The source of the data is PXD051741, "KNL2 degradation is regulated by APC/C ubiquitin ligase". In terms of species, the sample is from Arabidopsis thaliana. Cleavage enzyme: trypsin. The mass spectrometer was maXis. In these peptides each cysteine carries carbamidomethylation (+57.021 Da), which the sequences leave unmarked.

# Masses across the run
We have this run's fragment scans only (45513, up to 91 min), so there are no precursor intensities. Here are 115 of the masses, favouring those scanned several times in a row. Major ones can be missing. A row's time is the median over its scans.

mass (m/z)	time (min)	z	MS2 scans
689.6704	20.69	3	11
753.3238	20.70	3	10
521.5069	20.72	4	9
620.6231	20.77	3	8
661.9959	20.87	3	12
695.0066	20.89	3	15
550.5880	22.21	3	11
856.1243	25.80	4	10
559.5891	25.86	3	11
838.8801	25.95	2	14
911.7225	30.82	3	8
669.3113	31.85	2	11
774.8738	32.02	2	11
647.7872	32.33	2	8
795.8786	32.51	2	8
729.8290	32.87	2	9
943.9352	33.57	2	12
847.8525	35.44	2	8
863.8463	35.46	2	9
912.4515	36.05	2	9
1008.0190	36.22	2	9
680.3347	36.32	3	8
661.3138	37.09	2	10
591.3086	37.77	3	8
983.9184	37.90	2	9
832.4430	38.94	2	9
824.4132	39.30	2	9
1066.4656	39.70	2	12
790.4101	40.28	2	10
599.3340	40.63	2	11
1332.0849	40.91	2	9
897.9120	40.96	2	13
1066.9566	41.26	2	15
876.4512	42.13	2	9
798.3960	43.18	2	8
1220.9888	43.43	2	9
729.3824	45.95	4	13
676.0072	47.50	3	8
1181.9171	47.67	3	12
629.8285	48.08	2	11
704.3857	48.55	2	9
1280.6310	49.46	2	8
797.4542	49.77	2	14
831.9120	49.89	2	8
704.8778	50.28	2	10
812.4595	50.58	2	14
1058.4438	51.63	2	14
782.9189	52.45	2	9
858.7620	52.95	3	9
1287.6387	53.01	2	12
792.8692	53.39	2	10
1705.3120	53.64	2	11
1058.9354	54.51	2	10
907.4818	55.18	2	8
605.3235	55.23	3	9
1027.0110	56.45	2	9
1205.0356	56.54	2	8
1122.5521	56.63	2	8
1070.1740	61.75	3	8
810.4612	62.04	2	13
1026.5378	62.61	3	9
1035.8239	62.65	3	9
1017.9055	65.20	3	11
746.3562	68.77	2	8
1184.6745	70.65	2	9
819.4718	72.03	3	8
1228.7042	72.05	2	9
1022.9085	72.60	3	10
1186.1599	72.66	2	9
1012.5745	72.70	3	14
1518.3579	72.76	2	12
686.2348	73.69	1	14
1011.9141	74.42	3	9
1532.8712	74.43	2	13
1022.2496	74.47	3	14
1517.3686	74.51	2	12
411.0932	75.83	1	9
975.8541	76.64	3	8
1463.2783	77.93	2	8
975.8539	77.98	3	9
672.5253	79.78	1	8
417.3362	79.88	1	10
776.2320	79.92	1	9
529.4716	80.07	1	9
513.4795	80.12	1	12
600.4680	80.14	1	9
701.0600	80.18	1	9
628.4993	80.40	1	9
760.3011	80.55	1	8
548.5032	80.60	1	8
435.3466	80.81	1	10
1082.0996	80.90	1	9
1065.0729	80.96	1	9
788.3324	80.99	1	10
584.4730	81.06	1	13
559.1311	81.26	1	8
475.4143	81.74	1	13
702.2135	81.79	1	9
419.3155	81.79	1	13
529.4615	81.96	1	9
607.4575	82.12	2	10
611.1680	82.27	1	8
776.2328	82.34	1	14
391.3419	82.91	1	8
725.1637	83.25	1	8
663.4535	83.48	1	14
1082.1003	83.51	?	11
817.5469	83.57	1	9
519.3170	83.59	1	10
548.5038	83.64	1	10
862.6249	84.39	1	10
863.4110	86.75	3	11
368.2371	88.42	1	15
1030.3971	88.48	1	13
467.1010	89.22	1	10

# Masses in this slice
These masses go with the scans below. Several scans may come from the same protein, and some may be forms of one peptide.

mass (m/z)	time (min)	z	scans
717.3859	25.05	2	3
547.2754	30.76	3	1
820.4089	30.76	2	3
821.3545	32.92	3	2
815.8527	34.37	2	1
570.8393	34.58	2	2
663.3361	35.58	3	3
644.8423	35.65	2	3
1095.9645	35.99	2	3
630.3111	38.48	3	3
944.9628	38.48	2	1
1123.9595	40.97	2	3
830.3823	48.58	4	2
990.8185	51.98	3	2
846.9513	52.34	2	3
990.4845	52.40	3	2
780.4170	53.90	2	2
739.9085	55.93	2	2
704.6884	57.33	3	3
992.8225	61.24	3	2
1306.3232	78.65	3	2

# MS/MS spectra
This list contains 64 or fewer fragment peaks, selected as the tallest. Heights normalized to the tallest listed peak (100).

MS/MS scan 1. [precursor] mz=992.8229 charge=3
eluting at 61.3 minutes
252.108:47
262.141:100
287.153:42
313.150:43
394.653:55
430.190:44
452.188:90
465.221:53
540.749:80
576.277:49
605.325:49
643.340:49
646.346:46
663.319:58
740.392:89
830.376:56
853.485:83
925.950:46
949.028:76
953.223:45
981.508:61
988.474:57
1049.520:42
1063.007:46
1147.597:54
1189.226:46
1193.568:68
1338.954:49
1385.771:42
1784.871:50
Fragment matches: 262.141 = y2, 740.392 = y6, 853.485 = y7, 252.108 = b2, 452.188 = b4, 540.749 = b10++, 1193.568 = b11, 646.346 = y11-H2O++
Peptide call: HNAETEAVDLLMDVEDLDLLLEHVDK
Certainty: 0.90
Other candidates: none close
Source protein: 26S proteasome non-ATPase regulatory subunit 2 homolog A (RPN1A, Q9SIV2)

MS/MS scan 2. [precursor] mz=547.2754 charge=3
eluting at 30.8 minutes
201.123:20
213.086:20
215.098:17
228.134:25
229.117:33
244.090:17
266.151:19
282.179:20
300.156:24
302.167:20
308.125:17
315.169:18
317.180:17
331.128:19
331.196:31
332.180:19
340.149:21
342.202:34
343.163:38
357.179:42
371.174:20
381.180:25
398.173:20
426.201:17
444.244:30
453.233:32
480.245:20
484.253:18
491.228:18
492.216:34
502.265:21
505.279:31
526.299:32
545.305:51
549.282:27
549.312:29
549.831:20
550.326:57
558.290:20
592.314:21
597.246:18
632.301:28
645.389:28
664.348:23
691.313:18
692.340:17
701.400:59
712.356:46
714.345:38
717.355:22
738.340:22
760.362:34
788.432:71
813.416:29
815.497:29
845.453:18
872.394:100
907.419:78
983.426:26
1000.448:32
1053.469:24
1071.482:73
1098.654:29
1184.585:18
Fragment matches: 526.299 = y4, 712.356 = y6, 872.394 = y7, 1000.448 = y8, 1071.482 = y9, 1184.585 = y10, 228.134 = b2, 343.163 = b3, 983.426 = y8-NH3, 492.216 = y8-NH3++, 1053.469 = y9-H2O, 738.340 = b13-H2O++, 315.169 = a3, 342.202 = int(DLL), 357.179 = int(QDL)
Peptide call: VQDLLAQCGEHLEK
Certainty: 0.99
Other candidates: none close
Source protein: 26S proteasome non-ATPase regulatory subunit 2 homolog A (RPN1A, Q9SIV2)

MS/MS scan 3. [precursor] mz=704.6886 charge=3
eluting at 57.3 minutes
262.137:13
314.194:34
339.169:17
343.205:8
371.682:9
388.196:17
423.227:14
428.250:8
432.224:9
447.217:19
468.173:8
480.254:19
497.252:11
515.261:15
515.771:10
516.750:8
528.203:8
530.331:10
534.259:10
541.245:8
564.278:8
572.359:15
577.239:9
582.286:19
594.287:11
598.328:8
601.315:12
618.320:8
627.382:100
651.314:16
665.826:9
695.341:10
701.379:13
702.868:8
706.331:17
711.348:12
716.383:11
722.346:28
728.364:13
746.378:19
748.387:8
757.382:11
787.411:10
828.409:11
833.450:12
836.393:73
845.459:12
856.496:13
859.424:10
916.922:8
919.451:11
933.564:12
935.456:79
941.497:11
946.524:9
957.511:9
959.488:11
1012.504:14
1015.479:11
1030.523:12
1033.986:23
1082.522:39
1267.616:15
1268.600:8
Fragment matches: 262.137 = y2, 447.217 = y4, 594.287 = y5, 651.314 = y6, 722.346 = y7, 836.393 = y8, 935.456 = y9, 1082.522 = y10, 1267.616 = y12, 757.382 = y14++, 746.378 = b7, 845.459 = b8, 959.488 = b9, 1030.523 = b10, 339.169 = b3-NH3, 480.254 = b5-H2O, 582.286 = b6-NH3, 728.364 = b7-H2O, 828.409 = b8-NH3, 941.497 = b9-H2O, 1012.504 = b10-H2O, 432.224 = int(FVNA)
Peptide call: QNLAATFVNAFVNAGFGQDK
Certainty: 0.99
Other candidates: none close
Source protein: 26S proteasome non-ATPase regulatory subunit 2 homolog A (RPN1A, Q9SIV2)

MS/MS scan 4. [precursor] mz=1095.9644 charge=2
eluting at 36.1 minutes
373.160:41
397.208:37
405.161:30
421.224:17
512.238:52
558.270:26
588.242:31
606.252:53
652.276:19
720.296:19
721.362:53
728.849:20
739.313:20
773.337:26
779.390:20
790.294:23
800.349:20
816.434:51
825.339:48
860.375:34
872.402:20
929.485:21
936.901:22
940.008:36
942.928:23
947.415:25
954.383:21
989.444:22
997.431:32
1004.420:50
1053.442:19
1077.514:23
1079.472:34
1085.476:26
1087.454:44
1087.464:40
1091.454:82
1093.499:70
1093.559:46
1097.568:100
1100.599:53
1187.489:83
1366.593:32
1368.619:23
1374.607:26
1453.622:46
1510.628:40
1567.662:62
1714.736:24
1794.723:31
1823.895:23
Fragment matches: 397.208 = y3, 512.238 = y4, 773.337 = y6, 860.375 = y7, 947.415 = y8, 1004.420 = y9, 1091.454 = y10, 1366.593 = y12, 1453.622 = y13, 1510.628 = y14, 1567.662 = y15, 1714.736 = y16, 936.901 = y18++, 825.339 = b10, 1187.489 = b13, 1794.723 = b19, 606.252 = b7-H2O, 720.296 = b9-H2O, 954.383 = b11-H2O, 1087.454 = precursor-NH3++
Peptide call: SGSSASFGGSFQSGSSNFDSYK
Certainty: 0.99
Other candidates: none close
Source protein: Clathrin interactor EPSIN 1 (EPSIN1, Q8VY07)

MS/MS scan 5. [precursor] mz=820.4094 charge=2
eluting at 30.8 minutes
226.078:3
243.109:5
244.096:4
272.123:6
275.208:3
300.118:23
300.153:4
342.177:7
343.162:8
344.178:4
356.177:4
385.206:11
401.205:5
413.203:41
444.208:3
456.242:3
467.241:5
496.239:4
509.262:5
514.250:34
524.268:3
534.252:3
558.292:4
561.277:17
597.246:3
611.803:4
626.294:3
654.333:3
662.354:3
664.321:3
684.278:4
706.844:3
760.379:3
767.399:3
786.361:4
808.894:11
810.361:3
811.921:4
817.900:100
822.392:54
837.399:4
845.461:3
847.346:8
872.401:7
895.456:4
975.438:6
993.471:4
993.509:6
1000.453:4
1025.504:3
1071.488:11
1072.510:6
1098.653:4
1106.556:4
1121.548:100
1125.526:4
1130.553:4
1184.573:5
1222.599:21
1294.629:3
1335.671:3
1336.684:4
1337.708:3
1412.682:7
The same neutral mass as scan 2, in a different charge state and at about the same time. Recurring here: that scan's b3, y7, y8, y9 and y10.
Fragment matches: 872.401 = y7, 1000.453 = y8, 1071.488 = y9, 1184.573 = y10, 1412.682 = y12, 706.844 = y12++, 343.162 = b3, 456.242 = b4, 626.294 = b11++
Peptide call: VQDLLAQCGEHLEK
Certainty: 0.90
Other candidates: none close
Source protein: 26S proteasome non-ATPase regulatory subunit 2 homolog A (RPN1A, Q9SIV2)

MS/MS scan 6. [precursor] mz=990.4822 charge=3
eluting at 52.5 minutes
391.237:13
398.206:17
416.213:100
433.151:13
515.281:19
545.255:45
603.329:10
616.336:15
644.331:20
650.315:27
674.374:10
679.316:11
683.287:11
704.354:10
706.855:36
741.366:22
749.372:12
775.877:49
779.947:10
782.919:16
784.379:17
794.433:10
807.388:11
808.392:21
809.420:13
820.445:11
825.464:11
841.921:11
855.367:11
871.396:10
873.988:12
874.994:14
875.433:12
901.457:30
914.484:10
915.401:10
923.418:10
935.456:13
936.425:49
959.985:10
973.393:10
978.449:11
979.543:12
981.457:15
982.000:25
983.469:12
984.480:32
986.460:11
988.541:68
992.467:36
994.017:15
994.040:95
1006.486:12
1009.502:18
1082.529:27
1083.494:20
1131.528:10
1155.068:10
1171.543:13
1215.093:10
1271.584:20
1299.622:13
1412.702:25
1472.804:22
Fragment matches: 935.456 = y8, 1082.529 = y9, 1171.543 = b10, 1299.622 = b11, 650.315 = b11++, 1412.702 = b12, 706.855 = b12++, 398.206 = y4-NH3, 741.366 = b13-H2O++, 841.921 = b15-NH3++, 1009.502 = b18-NH3++, 1155.068 = b20-H2O++, 984.480 = precursor-H2O+++, 416.213 = int(QISS)
Peptide call: AVDEIIEHTYQISSLTSFEYVEPNGK
Certainty: 0.60
Other candidates: none close
Source protein: Clathrin interactor EPSIN 1 (EPSIN1, Q8VY07), if the peptide is right

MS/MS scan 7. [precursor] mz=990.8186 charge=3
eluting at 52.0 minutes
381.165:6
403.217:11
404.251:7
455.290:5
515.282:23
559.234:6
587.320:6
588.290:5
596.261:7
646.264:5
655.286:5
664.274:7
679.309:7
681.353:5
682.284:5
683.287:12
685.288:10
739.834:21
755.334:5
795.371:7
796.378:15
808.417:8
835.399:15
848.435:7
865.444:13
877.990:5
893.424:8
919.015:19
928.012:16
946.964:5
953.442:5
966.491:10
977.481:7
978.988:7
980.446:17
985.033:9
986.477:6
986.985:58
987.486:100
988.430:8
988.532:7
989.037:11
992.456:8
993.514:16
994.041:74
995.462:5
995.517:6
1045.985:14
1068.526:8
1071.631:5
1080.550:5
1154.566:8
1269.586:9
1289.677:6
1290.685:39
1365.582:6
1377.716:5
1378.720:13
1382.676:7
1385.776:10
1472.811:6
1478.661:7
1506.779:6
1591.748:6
Fragment matches: 679.309 = y5, 835.399 = y7, 988.532 = b10, 1068.526 = b21++, 1478.661 = y13-NH3, 739.834 = y13-NH3++
Peptide call: GDIHQGPAVLGLAM(+15.99)VAMSEELGVDM(+15.99)EIR
Certainty: 0.30
Other candidates: GDIHQGPAVLGLAMVAM(+15.99)SEELGVDM(+15.99)EIR (0.30)
Source protein: 26S proteasome non-ATPase regulatory subunit 2 homolog A (RPN1A, Q9SIV2), if the peptide is right

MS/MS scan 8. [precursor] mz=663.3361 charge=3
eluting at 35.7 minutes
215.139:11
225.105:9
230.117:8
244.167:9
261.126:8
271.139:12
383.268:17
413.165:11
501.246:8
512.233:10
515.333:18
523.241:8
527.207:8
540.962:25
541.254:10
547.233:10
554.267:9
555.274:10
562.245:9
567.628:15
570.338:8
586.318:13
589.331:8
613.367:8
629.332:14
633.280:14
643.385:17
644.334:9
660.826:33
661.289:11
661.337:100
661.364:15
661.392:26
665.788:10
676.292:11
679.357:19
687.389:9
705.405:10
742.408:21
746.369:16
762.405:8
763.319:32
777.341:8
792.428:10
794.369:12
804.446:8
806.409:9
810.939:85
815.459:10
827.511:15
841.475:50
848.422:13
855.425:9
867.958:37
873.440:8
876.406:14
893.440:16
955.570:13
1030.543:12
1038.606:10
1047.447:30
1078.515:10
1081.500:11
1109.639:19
Fragment matches: 562.245 = y5, 676.292 = y6, 763.319 = y7, 876.406 = y8, 586.318 = b6, 742.408 = b8, 841.475 = b9, 855.425 = b18-H2O++
Peptide call: KASLADVGVVGDLSNEDGNK
Certainty: 0.90
Other candidates: none close
Source protein: Clathrin interactor EPSIN 1 (EPSIN1, Q8VY07)

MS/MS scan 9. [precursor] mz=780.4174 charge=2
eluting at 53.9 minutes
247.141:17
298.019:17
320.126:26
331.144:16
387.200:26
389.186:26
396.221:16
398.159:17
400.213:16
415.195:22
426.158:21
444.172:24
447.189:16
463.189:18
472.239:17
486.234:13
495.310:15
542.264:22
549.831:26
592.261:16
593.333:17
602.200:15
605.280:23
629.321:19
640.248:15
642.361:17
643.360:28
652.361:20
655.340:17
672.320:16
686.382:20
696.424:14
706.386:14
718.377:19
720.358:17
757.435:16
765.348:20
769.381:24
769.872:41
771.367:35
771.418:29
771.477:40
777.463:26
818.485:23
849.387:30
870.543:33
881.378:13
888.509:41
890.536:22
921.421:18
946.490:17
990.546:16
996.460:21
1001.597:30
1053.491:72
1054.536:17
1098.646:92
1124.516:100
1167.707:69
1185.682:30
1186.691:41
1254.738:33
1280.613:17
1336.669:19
Fragment matches: 888.509 = y8, 1001.597 = y9, 1098.646 = y10, 549.831 = y10++, 1185.682 = y11, 672.320 = b7, 444.172 = b5-H2O, 771.418 = precursor-H2O++, 1186.691 = y11 M+1
Peptide call: GSTESPLATLSDLLR
Certainty: 0.90
Other candidates: none close
Source protein: PHD finger protein At2g01810 (At2g01810, Q9ZUA9)

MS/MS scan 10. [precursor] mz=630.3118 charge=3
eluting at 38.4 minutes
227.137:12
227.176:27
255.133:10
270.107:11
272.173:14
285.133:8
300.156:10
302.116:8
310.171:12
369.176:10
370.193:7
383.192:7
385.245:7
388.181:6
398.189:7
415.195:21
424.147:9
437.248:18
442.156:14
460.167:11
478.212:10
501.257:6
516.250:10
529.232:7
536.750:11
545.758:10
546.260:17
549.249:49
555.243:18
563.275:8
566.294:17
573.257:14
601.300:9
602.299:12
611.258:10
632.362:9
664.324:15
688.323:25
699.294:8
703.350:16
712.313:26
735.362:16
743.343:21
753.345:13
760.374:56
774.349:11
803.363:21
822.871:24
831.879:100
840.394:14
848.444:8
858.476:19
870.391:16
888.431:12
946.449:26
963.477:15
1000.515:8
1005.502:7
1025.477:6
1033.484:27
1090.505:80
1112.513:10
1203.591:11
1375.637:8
Fragment matches: 437.248 = y3, 566.294 = y4, 703.350 = y5, 760.374 = y6, 946.449 = y7, 1033.484 = y8, 1090.505 = y9, 545.758 = y9++, 1203.591 = y10, 602.299 = y10++, 1375.637 = y12, 688.323 = y12++, 803.363 = y14++, 831.879 = y15++, 227.176 = b2, 385.245 = b4, 743.343 = y6-NH3, 536.750 = y9-H2O++, 822.871 = y15-H2O++
Peptide call: LIGTEGDIGSWGHEYVR
Certainty: 0.99
Other candidates: none close
Source protein: 26S proteasome non-ATPase regulatory subunit 2 homolog A (RPN1A, Q9SIV2)

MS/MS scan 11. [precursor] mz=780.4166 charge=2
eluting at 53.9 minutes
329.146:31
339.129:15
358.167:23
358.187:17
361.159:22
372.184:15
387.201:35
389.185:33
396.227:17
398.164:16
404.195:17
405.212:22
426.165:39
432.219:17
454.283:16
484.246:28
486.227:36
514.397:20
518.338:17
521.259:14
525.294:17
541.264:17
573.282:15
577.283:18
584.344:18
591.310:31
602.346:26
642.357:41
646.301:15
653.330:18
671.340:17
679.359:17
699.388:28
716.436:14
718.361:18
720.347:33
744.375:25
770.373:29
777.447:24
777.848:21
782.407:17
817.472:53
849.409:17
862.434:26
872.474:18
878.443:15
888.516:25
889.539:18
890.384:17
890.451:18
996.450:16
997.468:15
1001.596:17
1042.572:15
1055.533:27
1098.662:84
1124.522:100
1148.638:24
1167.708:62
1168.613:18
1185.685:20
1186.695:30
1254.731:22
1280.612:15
The same precursor as scan 9 and at about the same time. Recurring here: that scan's y8, y9, y10 and y11.
Fragment matches: 716.436 = y6, 817.472 = y7, 888.516 = y8, 1001.596 = y9, 1098.662 = y10, 1185.685 = y11, 584.344 = y11-H2O++, 699.388 = y13-H2O++
Peptide call: GSTESPLATLSDLLR
Certainty: 0.90
Other candidates: none close
Source protein: PHD finger protein At2g01810 (At2g01810, Q9ZUA9)

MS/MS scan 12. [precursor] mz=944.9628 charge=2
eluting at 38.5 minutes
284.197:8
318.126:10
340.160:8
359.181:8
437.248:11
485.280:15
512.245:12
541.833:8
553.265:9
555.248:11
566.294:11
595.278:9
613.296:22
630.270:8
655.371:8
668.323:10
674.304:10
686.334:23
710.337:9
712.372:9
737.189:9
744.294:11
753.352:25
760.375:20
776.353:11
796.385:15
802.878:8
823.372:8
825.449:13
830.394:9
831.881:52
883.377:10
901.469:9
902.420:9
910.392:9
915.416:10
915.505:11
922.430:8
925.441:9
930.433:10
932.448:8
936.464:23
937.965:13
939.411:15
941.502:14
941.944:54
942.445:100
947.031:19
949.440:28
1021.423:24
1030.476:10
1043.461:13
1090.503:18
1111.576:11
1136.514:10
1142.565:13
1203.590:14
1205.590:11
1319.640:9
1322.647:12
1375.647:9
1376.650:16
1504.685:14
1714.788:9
Same neutral mass as scan 10, in a different charge state and at about the same time. The peaks in common include scan 10's y3, y4, y6, y9, y10, y12 and y15++.
Fragment matches: 437.248 = y3, 566.294 = y4, 760.375 = y6, 1090.503 = y9, 1203.590 = y10, 1375.647 = y12, 1504.685 = y13, 831.881 = y15++, 284.197 = b3, 686.334 = b7, 823.372 = y15-NH3++, 668.323 = b7-H2O
Peptide call: LIGTEGDIGSWGHEYVR
Certainty: 0.99
Other candidates: none close
Source protein: 26S proteasome non-ATPase regulatory subunit 2 homolog A (RPN1A, Q9SIV2)

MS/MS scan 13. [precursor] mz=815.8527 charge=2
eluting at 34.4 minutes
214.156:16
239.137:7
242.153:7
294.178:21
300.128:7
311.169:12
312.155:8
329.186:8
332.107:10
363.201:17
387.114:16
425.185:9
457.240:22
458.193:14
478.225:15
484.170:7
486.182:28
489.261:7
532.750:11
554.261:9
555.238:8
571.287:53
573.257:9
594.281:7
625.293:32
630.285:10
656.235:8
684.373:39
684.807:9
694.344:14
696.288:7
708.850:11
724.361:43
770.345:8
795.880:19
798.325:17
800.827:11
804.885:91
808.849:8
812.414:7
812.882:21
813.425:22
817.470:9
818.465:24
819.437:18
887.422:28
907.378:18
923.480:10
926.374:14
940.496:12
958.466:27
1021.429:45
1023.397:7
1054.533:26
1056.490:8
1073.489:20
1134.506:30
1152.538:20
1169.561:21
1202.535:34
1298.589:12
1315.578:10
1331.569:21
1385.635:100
Fragment matches: 363.201 = y3, 478.225 = y4, 625.293 = y5, 724.361 = y6, 887.422 = y7, 958.466 = y8, 1073.489 = y9, 1202.535 = y10, 1331.569 = y11, 300.128 = b3
Peptide call: GNQEEDAYVFDTSR
Certainty: 0.99
Other candidates: none close
Source protein: Histone-lysine N-methyltransferase, H3 lysine-9 specific SUVH3 (SUVH3, Q9C5P4)

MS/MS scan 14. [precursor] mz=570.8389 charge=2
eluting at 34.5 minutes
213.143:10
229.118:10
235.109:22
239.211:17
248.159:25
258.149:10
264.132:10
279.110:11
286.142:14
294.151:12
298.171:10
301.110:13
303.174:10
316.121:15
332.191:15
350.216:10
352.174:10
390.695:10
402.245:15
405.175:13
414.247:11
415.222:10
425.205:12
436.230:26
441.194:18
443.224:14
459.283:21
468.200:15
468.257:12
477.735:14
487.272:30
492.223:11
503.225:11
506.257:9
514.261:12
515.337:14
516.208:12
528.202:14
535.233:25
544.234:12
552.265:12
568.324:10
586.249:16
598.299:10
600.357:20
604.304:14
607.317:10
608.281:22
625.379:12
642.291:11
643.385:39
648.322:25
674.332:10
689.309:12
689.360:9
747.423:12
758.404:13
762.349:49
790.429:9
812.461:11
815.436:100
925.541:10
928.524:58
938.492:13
Fragment matches: 303.174 = y2, 402.245 = y3, 515.337 = y4, 643.385 = y5, 758.404 = y6, 815.436 = y7, 928.524 = y8
Peptide call: VLIGDQIVQR
Certainty: 0.99
Other candidates: none close
Source protein: PHD finger protein At2g01810 (At2g01810, Q9ZUA9)

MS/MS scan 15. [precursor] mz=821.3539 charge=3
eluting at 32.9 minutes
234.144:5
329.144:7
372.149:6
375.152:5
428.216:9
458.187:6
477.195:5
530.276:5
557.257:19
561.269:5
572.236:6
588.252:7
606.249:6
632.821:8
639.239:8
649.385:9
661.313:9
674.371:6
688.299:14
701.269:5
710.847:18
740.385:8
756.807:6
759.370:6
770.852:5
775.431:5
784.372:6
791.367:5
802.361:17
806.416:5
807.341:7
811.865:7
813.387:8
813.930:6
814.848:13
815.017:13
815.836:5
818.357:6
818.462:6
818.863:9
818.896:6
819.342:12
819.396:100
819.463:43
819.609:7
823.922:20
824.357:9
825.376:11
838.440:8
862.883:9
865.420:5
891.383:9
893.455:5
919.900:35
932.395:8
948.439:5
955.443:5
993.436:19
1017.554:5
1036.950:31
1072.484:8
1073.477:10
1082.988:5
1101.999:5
Fragment matches: 862.883 = y15++, 891.383 = y16++, 919.900 = y17++, 993.436 = y18++, 1036.950 = y19++, 1072.484 = y20++, 477.195 = b6, 557.257 = y9-H2O++, 372.149 = b5-H2O, 606.249 = b7-H2O
Peptide call: SGSSASFGGSFQSGSSNFDSYKDR
Certainty: 0.90
Other candidates: none close
Source protein: Clathrin interactor EPSIN 1 (EPSIN1, Q8VY07)

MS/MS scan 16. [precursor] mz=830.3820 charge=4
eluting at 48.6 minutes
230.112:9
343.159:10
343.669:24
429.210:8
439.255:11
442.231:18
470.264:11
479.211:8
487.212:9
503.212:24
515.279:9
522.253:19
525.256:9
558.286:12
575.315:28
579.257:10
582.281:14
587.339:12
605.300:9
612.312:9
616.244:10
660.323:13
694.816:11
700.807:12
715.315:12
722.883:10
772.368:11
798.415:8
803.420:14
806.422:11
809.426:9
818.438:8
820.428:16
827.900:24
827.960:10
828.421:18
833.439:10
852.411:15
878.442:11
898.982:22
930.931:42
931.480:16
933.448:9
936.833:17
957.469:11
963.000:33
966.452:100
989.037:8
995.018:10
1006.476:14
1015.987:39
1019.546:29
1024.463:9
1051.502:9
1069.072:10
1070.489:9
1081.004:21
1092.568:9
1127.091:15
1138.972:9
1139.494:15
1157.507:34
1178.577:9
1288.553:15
Fragment matches: 575.315 = y5, 803.420 = y7, 931.480 = y8, 930.931 = y16++, 966.452 = y17++, 1015.987 = y18++, 798.415 = b7, 1157.507 = b10, 579.257 = b10++, 1288.553 = b11, 1024.463 = b27+++, 230.112 = y4-NH3++, 558.286 = y5-NH3, 1139.494 = b10-H2O, 429.210 = int(VNNT), 442.231 = int(EALQ), 470.264 = int(LQDI)
Peptide call: HGITFELDDEMVADDDDREALQDIVNNTK
Certainty: 0.90
Other candidates: none close
Source protein: 26S proteasome non-ATPase regulatory subunit 2 homolog A (RPN1A, Q9SIV2)

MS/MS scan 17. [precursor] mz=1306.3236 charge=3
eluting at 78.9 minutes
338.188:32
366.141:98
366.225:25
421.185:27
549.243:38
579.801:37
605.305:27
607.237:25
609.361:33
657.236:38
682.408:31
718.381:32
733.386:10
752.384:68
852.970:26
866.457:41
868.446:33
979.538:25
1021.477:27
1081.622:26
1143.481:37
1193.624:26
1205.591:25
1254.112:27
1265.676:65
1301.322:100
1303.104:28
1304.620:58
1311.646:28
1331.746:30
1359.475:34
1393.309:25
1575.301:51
Fragment matches: 421.185 = y3, 605.305 = y5, 752.384 = y6, 1193.624 = y10, 868.446 = y15++, 609.361 = b6
Peptide call: APLDVIAFASLSLGM(+15.99)IYVGSCNEEVAQSIIFALMDR
Certainty: 0.60
Other candidates: none close
Source protein: 26S proteasome non-ATPase regulatory subunit 2 homolog A (RPN1A, Q9SIV2), if the peptide is right

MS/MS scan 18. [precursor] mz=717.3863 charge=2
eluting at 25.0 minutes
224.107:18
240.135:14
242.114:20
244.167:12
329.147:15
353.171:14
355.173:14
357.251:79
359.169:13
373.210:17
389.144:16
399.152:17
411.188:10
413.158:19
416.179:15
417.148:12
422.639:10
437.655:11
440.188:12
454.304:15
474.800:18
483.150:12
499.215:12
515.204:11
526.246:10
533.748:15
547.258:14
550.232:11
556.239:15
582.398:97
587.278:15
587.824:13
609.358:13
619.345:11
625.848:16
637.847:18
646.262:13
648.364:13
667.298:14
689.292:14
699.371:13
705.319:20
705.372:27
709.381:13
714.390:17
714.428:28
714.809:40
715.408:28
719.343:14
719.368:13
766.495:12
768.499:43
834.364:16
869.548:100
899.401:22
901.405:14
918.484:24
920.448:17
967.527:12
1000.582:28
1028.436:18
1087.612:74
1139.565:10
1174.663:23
Fragment matches: 357.251 = y3, 582.398 = y5, 768.499 = y7, 869.548 = y8, 1000.582 = y9, 1087.612 = y10, 1174.663 = y11, 587.824 = y11++, 242.114 = b3-H2O, 329.147 = b4-H2O, 416.179 = b5-H2O, 834.364 = b9-H2O
Peptide call: ASTSSMTSVPKPLK
Certainty: 0.99
Other candidates: none close
Source protein: 26S proteasome non-ATPase regulatory subunit 2 homolog A (RPN1A, Q9SIV2)

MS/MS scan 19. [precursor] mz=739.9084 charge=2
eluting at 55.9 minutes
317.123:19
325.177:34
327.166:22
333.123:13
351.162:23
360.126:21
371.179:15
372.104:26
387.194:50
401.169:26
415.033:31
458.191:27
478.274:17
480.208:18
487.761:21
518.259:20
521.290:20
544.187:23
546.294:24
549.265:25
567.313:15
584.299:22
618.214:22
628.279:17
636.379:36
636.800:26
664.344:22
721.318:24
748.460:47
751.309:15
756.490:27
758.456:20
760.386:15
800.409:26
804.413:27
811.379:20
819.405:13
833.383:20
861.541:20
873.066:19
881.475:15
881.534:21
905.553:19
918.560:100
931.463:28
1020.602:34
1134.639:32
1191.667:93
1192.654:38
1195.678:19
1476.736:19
Fragment matches: 748.460 = y6, 861.541 = y7, 918.560 = y8, 1134.639 = y10, 1191.667 = y11, 327.166 = b4-H2O
Peptide call: SSIGDTGLIDFLLK
Certainty: 0.90
Other candidates: none close
Source protein: PHD finger protein At2g01810 (At2g01810, Q9ZUA9)

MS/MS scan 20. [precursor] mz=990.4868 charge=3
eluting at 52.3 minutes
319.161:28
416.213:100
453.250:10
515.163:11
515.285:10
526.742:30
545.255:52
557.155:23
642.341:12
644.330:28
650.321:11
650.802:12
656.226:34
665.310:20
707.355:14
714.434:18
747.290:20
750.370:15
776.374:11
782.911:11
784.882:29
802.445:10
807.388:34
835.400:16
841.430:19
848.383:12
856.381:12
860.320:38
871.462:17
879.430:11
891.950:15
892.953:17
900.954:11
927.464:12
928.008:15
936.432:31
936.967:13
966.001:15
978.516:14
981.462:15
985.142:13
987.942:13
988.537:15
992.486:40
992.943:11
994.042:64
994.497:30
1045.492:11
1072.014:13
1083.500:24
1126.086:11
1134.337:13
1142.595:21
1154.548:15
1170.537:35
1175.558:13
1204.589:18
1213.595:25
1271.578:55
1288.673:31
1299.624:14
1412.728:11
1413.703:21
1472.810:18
Fragment matches: 981.462 = y17++, 1299.624 = b11, 650.321 = b11++, 1412.728 = b12, 750.370 = b13++, 900.954 = b16++, 1213.595 = b21++, 784.882 = b14-H2O++, 841.430 = b15-H2O++, 891.950 = b16-H2O++, 1204.589 = b21-H2O++
Peptide call: AVDEIIEHTYQISSLTSFEYVEPNGK
Certainty: 0.60
Other candidates: none close
Source protein: Clathrin interactor EPSIN 1 (EPSIN1, Q8VY07), if the peptide is right

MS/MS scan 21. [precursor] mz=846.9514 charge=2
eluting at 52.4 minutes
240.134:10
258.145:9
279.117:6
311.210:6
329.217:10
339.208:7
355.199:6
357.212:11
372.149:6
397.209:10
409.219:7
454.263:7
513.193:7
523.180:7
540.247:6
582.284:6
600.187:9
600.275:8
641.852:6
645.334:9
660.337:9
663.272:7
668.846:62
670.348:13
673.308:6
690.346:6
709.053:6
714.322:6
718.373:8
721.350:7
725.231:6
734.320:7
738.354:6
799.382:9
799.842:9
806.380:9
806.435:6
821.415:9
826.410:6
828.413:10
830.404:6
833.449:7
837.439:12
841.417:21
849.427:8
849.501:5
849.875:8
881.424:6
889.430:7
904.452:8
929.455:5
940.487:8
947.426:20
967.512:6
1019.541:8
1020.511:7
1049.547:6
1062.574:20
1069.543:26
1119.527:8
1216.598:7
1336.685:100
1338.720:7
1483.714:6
Fragment matches: 409.219 = y3, 841.417 = y7, 940.487 = y8, 1336.685 = y12, 668.846 = y12++, 258.145 = b3, 357.212 = b4, 454.263 = b5, 660.337 = y12-NH3++, 240.134 = b3-H2O, 329.217 = a4, 355.199 = int(GTVP), 397.209 = int(PGIE)
Peptide call: VGTVPGIEVGDIFFSR
Certainty: 0.90
Other candidates: none close
Source protein: Histone-lysine N-methyltransferase, H3 lysine-9 specific SUVH3 (SUVH3, Q9C5P4)

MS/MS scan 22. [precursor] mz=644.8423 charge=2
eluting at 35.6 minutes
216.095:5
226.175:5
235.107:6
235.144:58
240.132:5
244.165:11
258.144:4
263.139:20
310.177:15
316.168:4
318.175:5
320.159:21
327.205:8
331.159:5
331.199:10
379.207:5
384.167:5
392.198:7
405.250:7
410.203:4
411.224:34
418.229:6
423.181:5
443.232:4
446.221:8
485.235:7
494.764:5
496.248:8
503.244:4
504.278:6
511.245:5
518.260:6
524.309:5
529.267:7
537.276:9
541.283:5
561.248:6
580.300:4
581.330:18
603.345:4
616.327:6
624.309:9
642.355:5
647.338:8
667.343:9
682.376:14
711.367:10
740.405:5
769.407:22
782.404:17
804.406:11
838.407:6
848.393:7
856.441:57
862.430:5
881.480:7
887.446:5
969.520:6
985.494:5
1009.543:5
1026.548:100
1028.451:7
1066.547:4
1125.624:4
Fragment matches: 310.177 = y2, 411.224 = y3, 524.309 = y4, 581.330 = y5, 682.376 = y6, 769.407 = y7, 856.441 = y8, 969.520 = y9, 1026.548 = y10, 1125.624 = y11, 263.139 = b2, 320.159 = b3, 235.144 = a2, 258.144 = int(GLS)
Peptide call: YVGLSSTGITYK
Certainty: 0.99
Other candidates: none close
Source protein: Clathrin interactor EPSIN 1 (EPSIN1, Q8VY07)

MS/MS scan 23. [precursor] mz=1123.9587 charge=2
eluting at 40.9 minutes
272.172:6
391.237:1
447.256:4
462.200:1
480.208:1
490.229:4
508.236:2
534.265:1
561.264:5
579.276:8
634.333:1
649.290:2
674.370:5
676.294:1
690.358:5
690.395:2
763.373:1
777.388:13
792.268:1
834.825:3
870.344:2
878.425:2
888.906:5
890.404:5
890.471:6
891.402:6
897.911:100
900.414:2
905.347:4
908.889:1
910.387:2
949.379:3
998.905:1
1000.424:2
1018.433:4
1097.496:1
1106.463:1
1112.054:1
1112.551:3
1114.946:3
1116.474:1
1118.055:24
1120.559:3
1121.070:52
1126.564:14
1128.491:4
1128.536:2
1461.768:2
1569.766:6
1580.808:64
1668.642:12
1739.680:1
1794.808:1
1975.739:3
Fragment matches: 272.172 = y2, 534.265 = y4, 649.290 = y5, 1668.642 = y14, 834.825 = y14++, 1739.680 = y15, 870.344 = y15++, 949.379 = y17++, 998.905 = y18++, 508.236 = b5, 579.276 = b6, 763.373 = b8, 1106.463 = b11, 1975.739 = b18, 490.229 = b5-H2O, 561.264 = b6-H2O, 1114.946 = precursor-H2O++
Peptide call: SYVSAAPSNNDDDFDDFDPR
Certainty: 0.90
Other candidates: none close
Source protein: Clathrin interactor EPSIN 1 (EPSIN1, Q8VY07)

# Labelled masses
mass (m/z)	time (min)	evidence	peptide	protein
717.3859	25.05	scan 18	ASTSSMTSVPKPLK	RPN1A
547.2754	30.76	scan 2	VQDLLAQCGEHLEK	RPN1A
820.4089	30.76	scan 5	VQDLLAQCGEHLEK	RPN1A
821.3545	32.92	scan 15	SGSSASFGGSFQSGSSNFDSYKDR	EPSIN1
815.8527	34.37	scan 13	GNQEEDAYVFDTSR	SUVH3
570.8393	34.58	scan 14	VLIGDQIVQR	At2g01810
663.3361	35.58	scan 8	KASLADVGVVGDLSNEDGNK	EPSIN1
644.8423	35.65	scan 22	YVGLSSTGITYK	EPSIN1
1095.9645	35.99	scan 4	SGSSASFGGSFQSGSSNFDSYK	EPSIN1
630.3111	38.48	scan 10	LIGTEGDIGSWGHEYVR	RPN1A
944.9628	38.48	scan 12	LIGTEGDIGSWGHEYVR	RPN1A
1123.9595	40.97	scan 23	SYVSAAPSNNDDDFDDFDPR	EPSIN1
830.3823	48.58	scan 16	HGITFELDDEMVADDDDREALQDIVNNTK	RPN1A
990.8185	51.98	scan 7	GDIHQGPAVLGLAM(+15.99)VAMSEELGVDM(+15.99)EIR (only a guess)	RPN1A, if the peptide is right
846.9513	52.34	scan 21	VGTVPGIEVGDIFFSR	SUVH3
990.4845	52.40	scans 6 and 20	AVDEIIEHTYQISSLTSFEYVEPNGK (uncertain)	EPSIN1, if the peptide is right
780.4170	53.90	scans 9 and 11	GSTESPLATLSDLLR	At2g01810
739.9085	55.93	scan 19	SSIGDTGLIDFLLK	At2g01810
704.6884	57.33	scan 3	QNLAATFVNAFVNAGFGQDK	RPN1A
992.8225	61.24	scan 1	HNAETEAVDLLMDVEDLDLLLEHVDK	RPN1A
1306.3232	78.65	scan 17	APLDVIAFASLSLGM(+15.99)IYVGSCNEEVAQSIIFALMDR (uncertain)	RPN1A, if the peptide is right

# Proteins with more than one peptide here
- Scans 1, 2, 3, 5, 10, 12, 16 and 18: 6 peptides of 26S proteasome non-ATPase regulatory subunit 2 homolog A (RPN1A, Q9SIV2). These scans cover residues 78-91, 140-156, 193-218, 296-324, 368-387 and 614-627 of its 891 residues. Scans 7 and 17 may belong here too.
- Scans 4, 8, 15, 22 and 23: 5 peptides of Clathrin interactor EPSIN 1 (EPSIN1, Q8VY07). These scans cover residues 162-197, 254-273 and 480-499 of its 560 residues. Scans 6 and 20 may belong here too.
- Scans 9, 11, 14 and 19: 3 peptides of PHD finger protein At2g01810 (At2g01810, Q9ZUA9). These scans cover residues 270-284, 408-421 and 426-435 of its 697 residues.
- Scans 13 and 21: 2 peptides of Histone-lysine N-methyltransferase, H3 lysine-9 specific SUVH3 (SUVH3, Q9C5P4). These scans cover residues 207-222 and 535-548 of its 669 residues.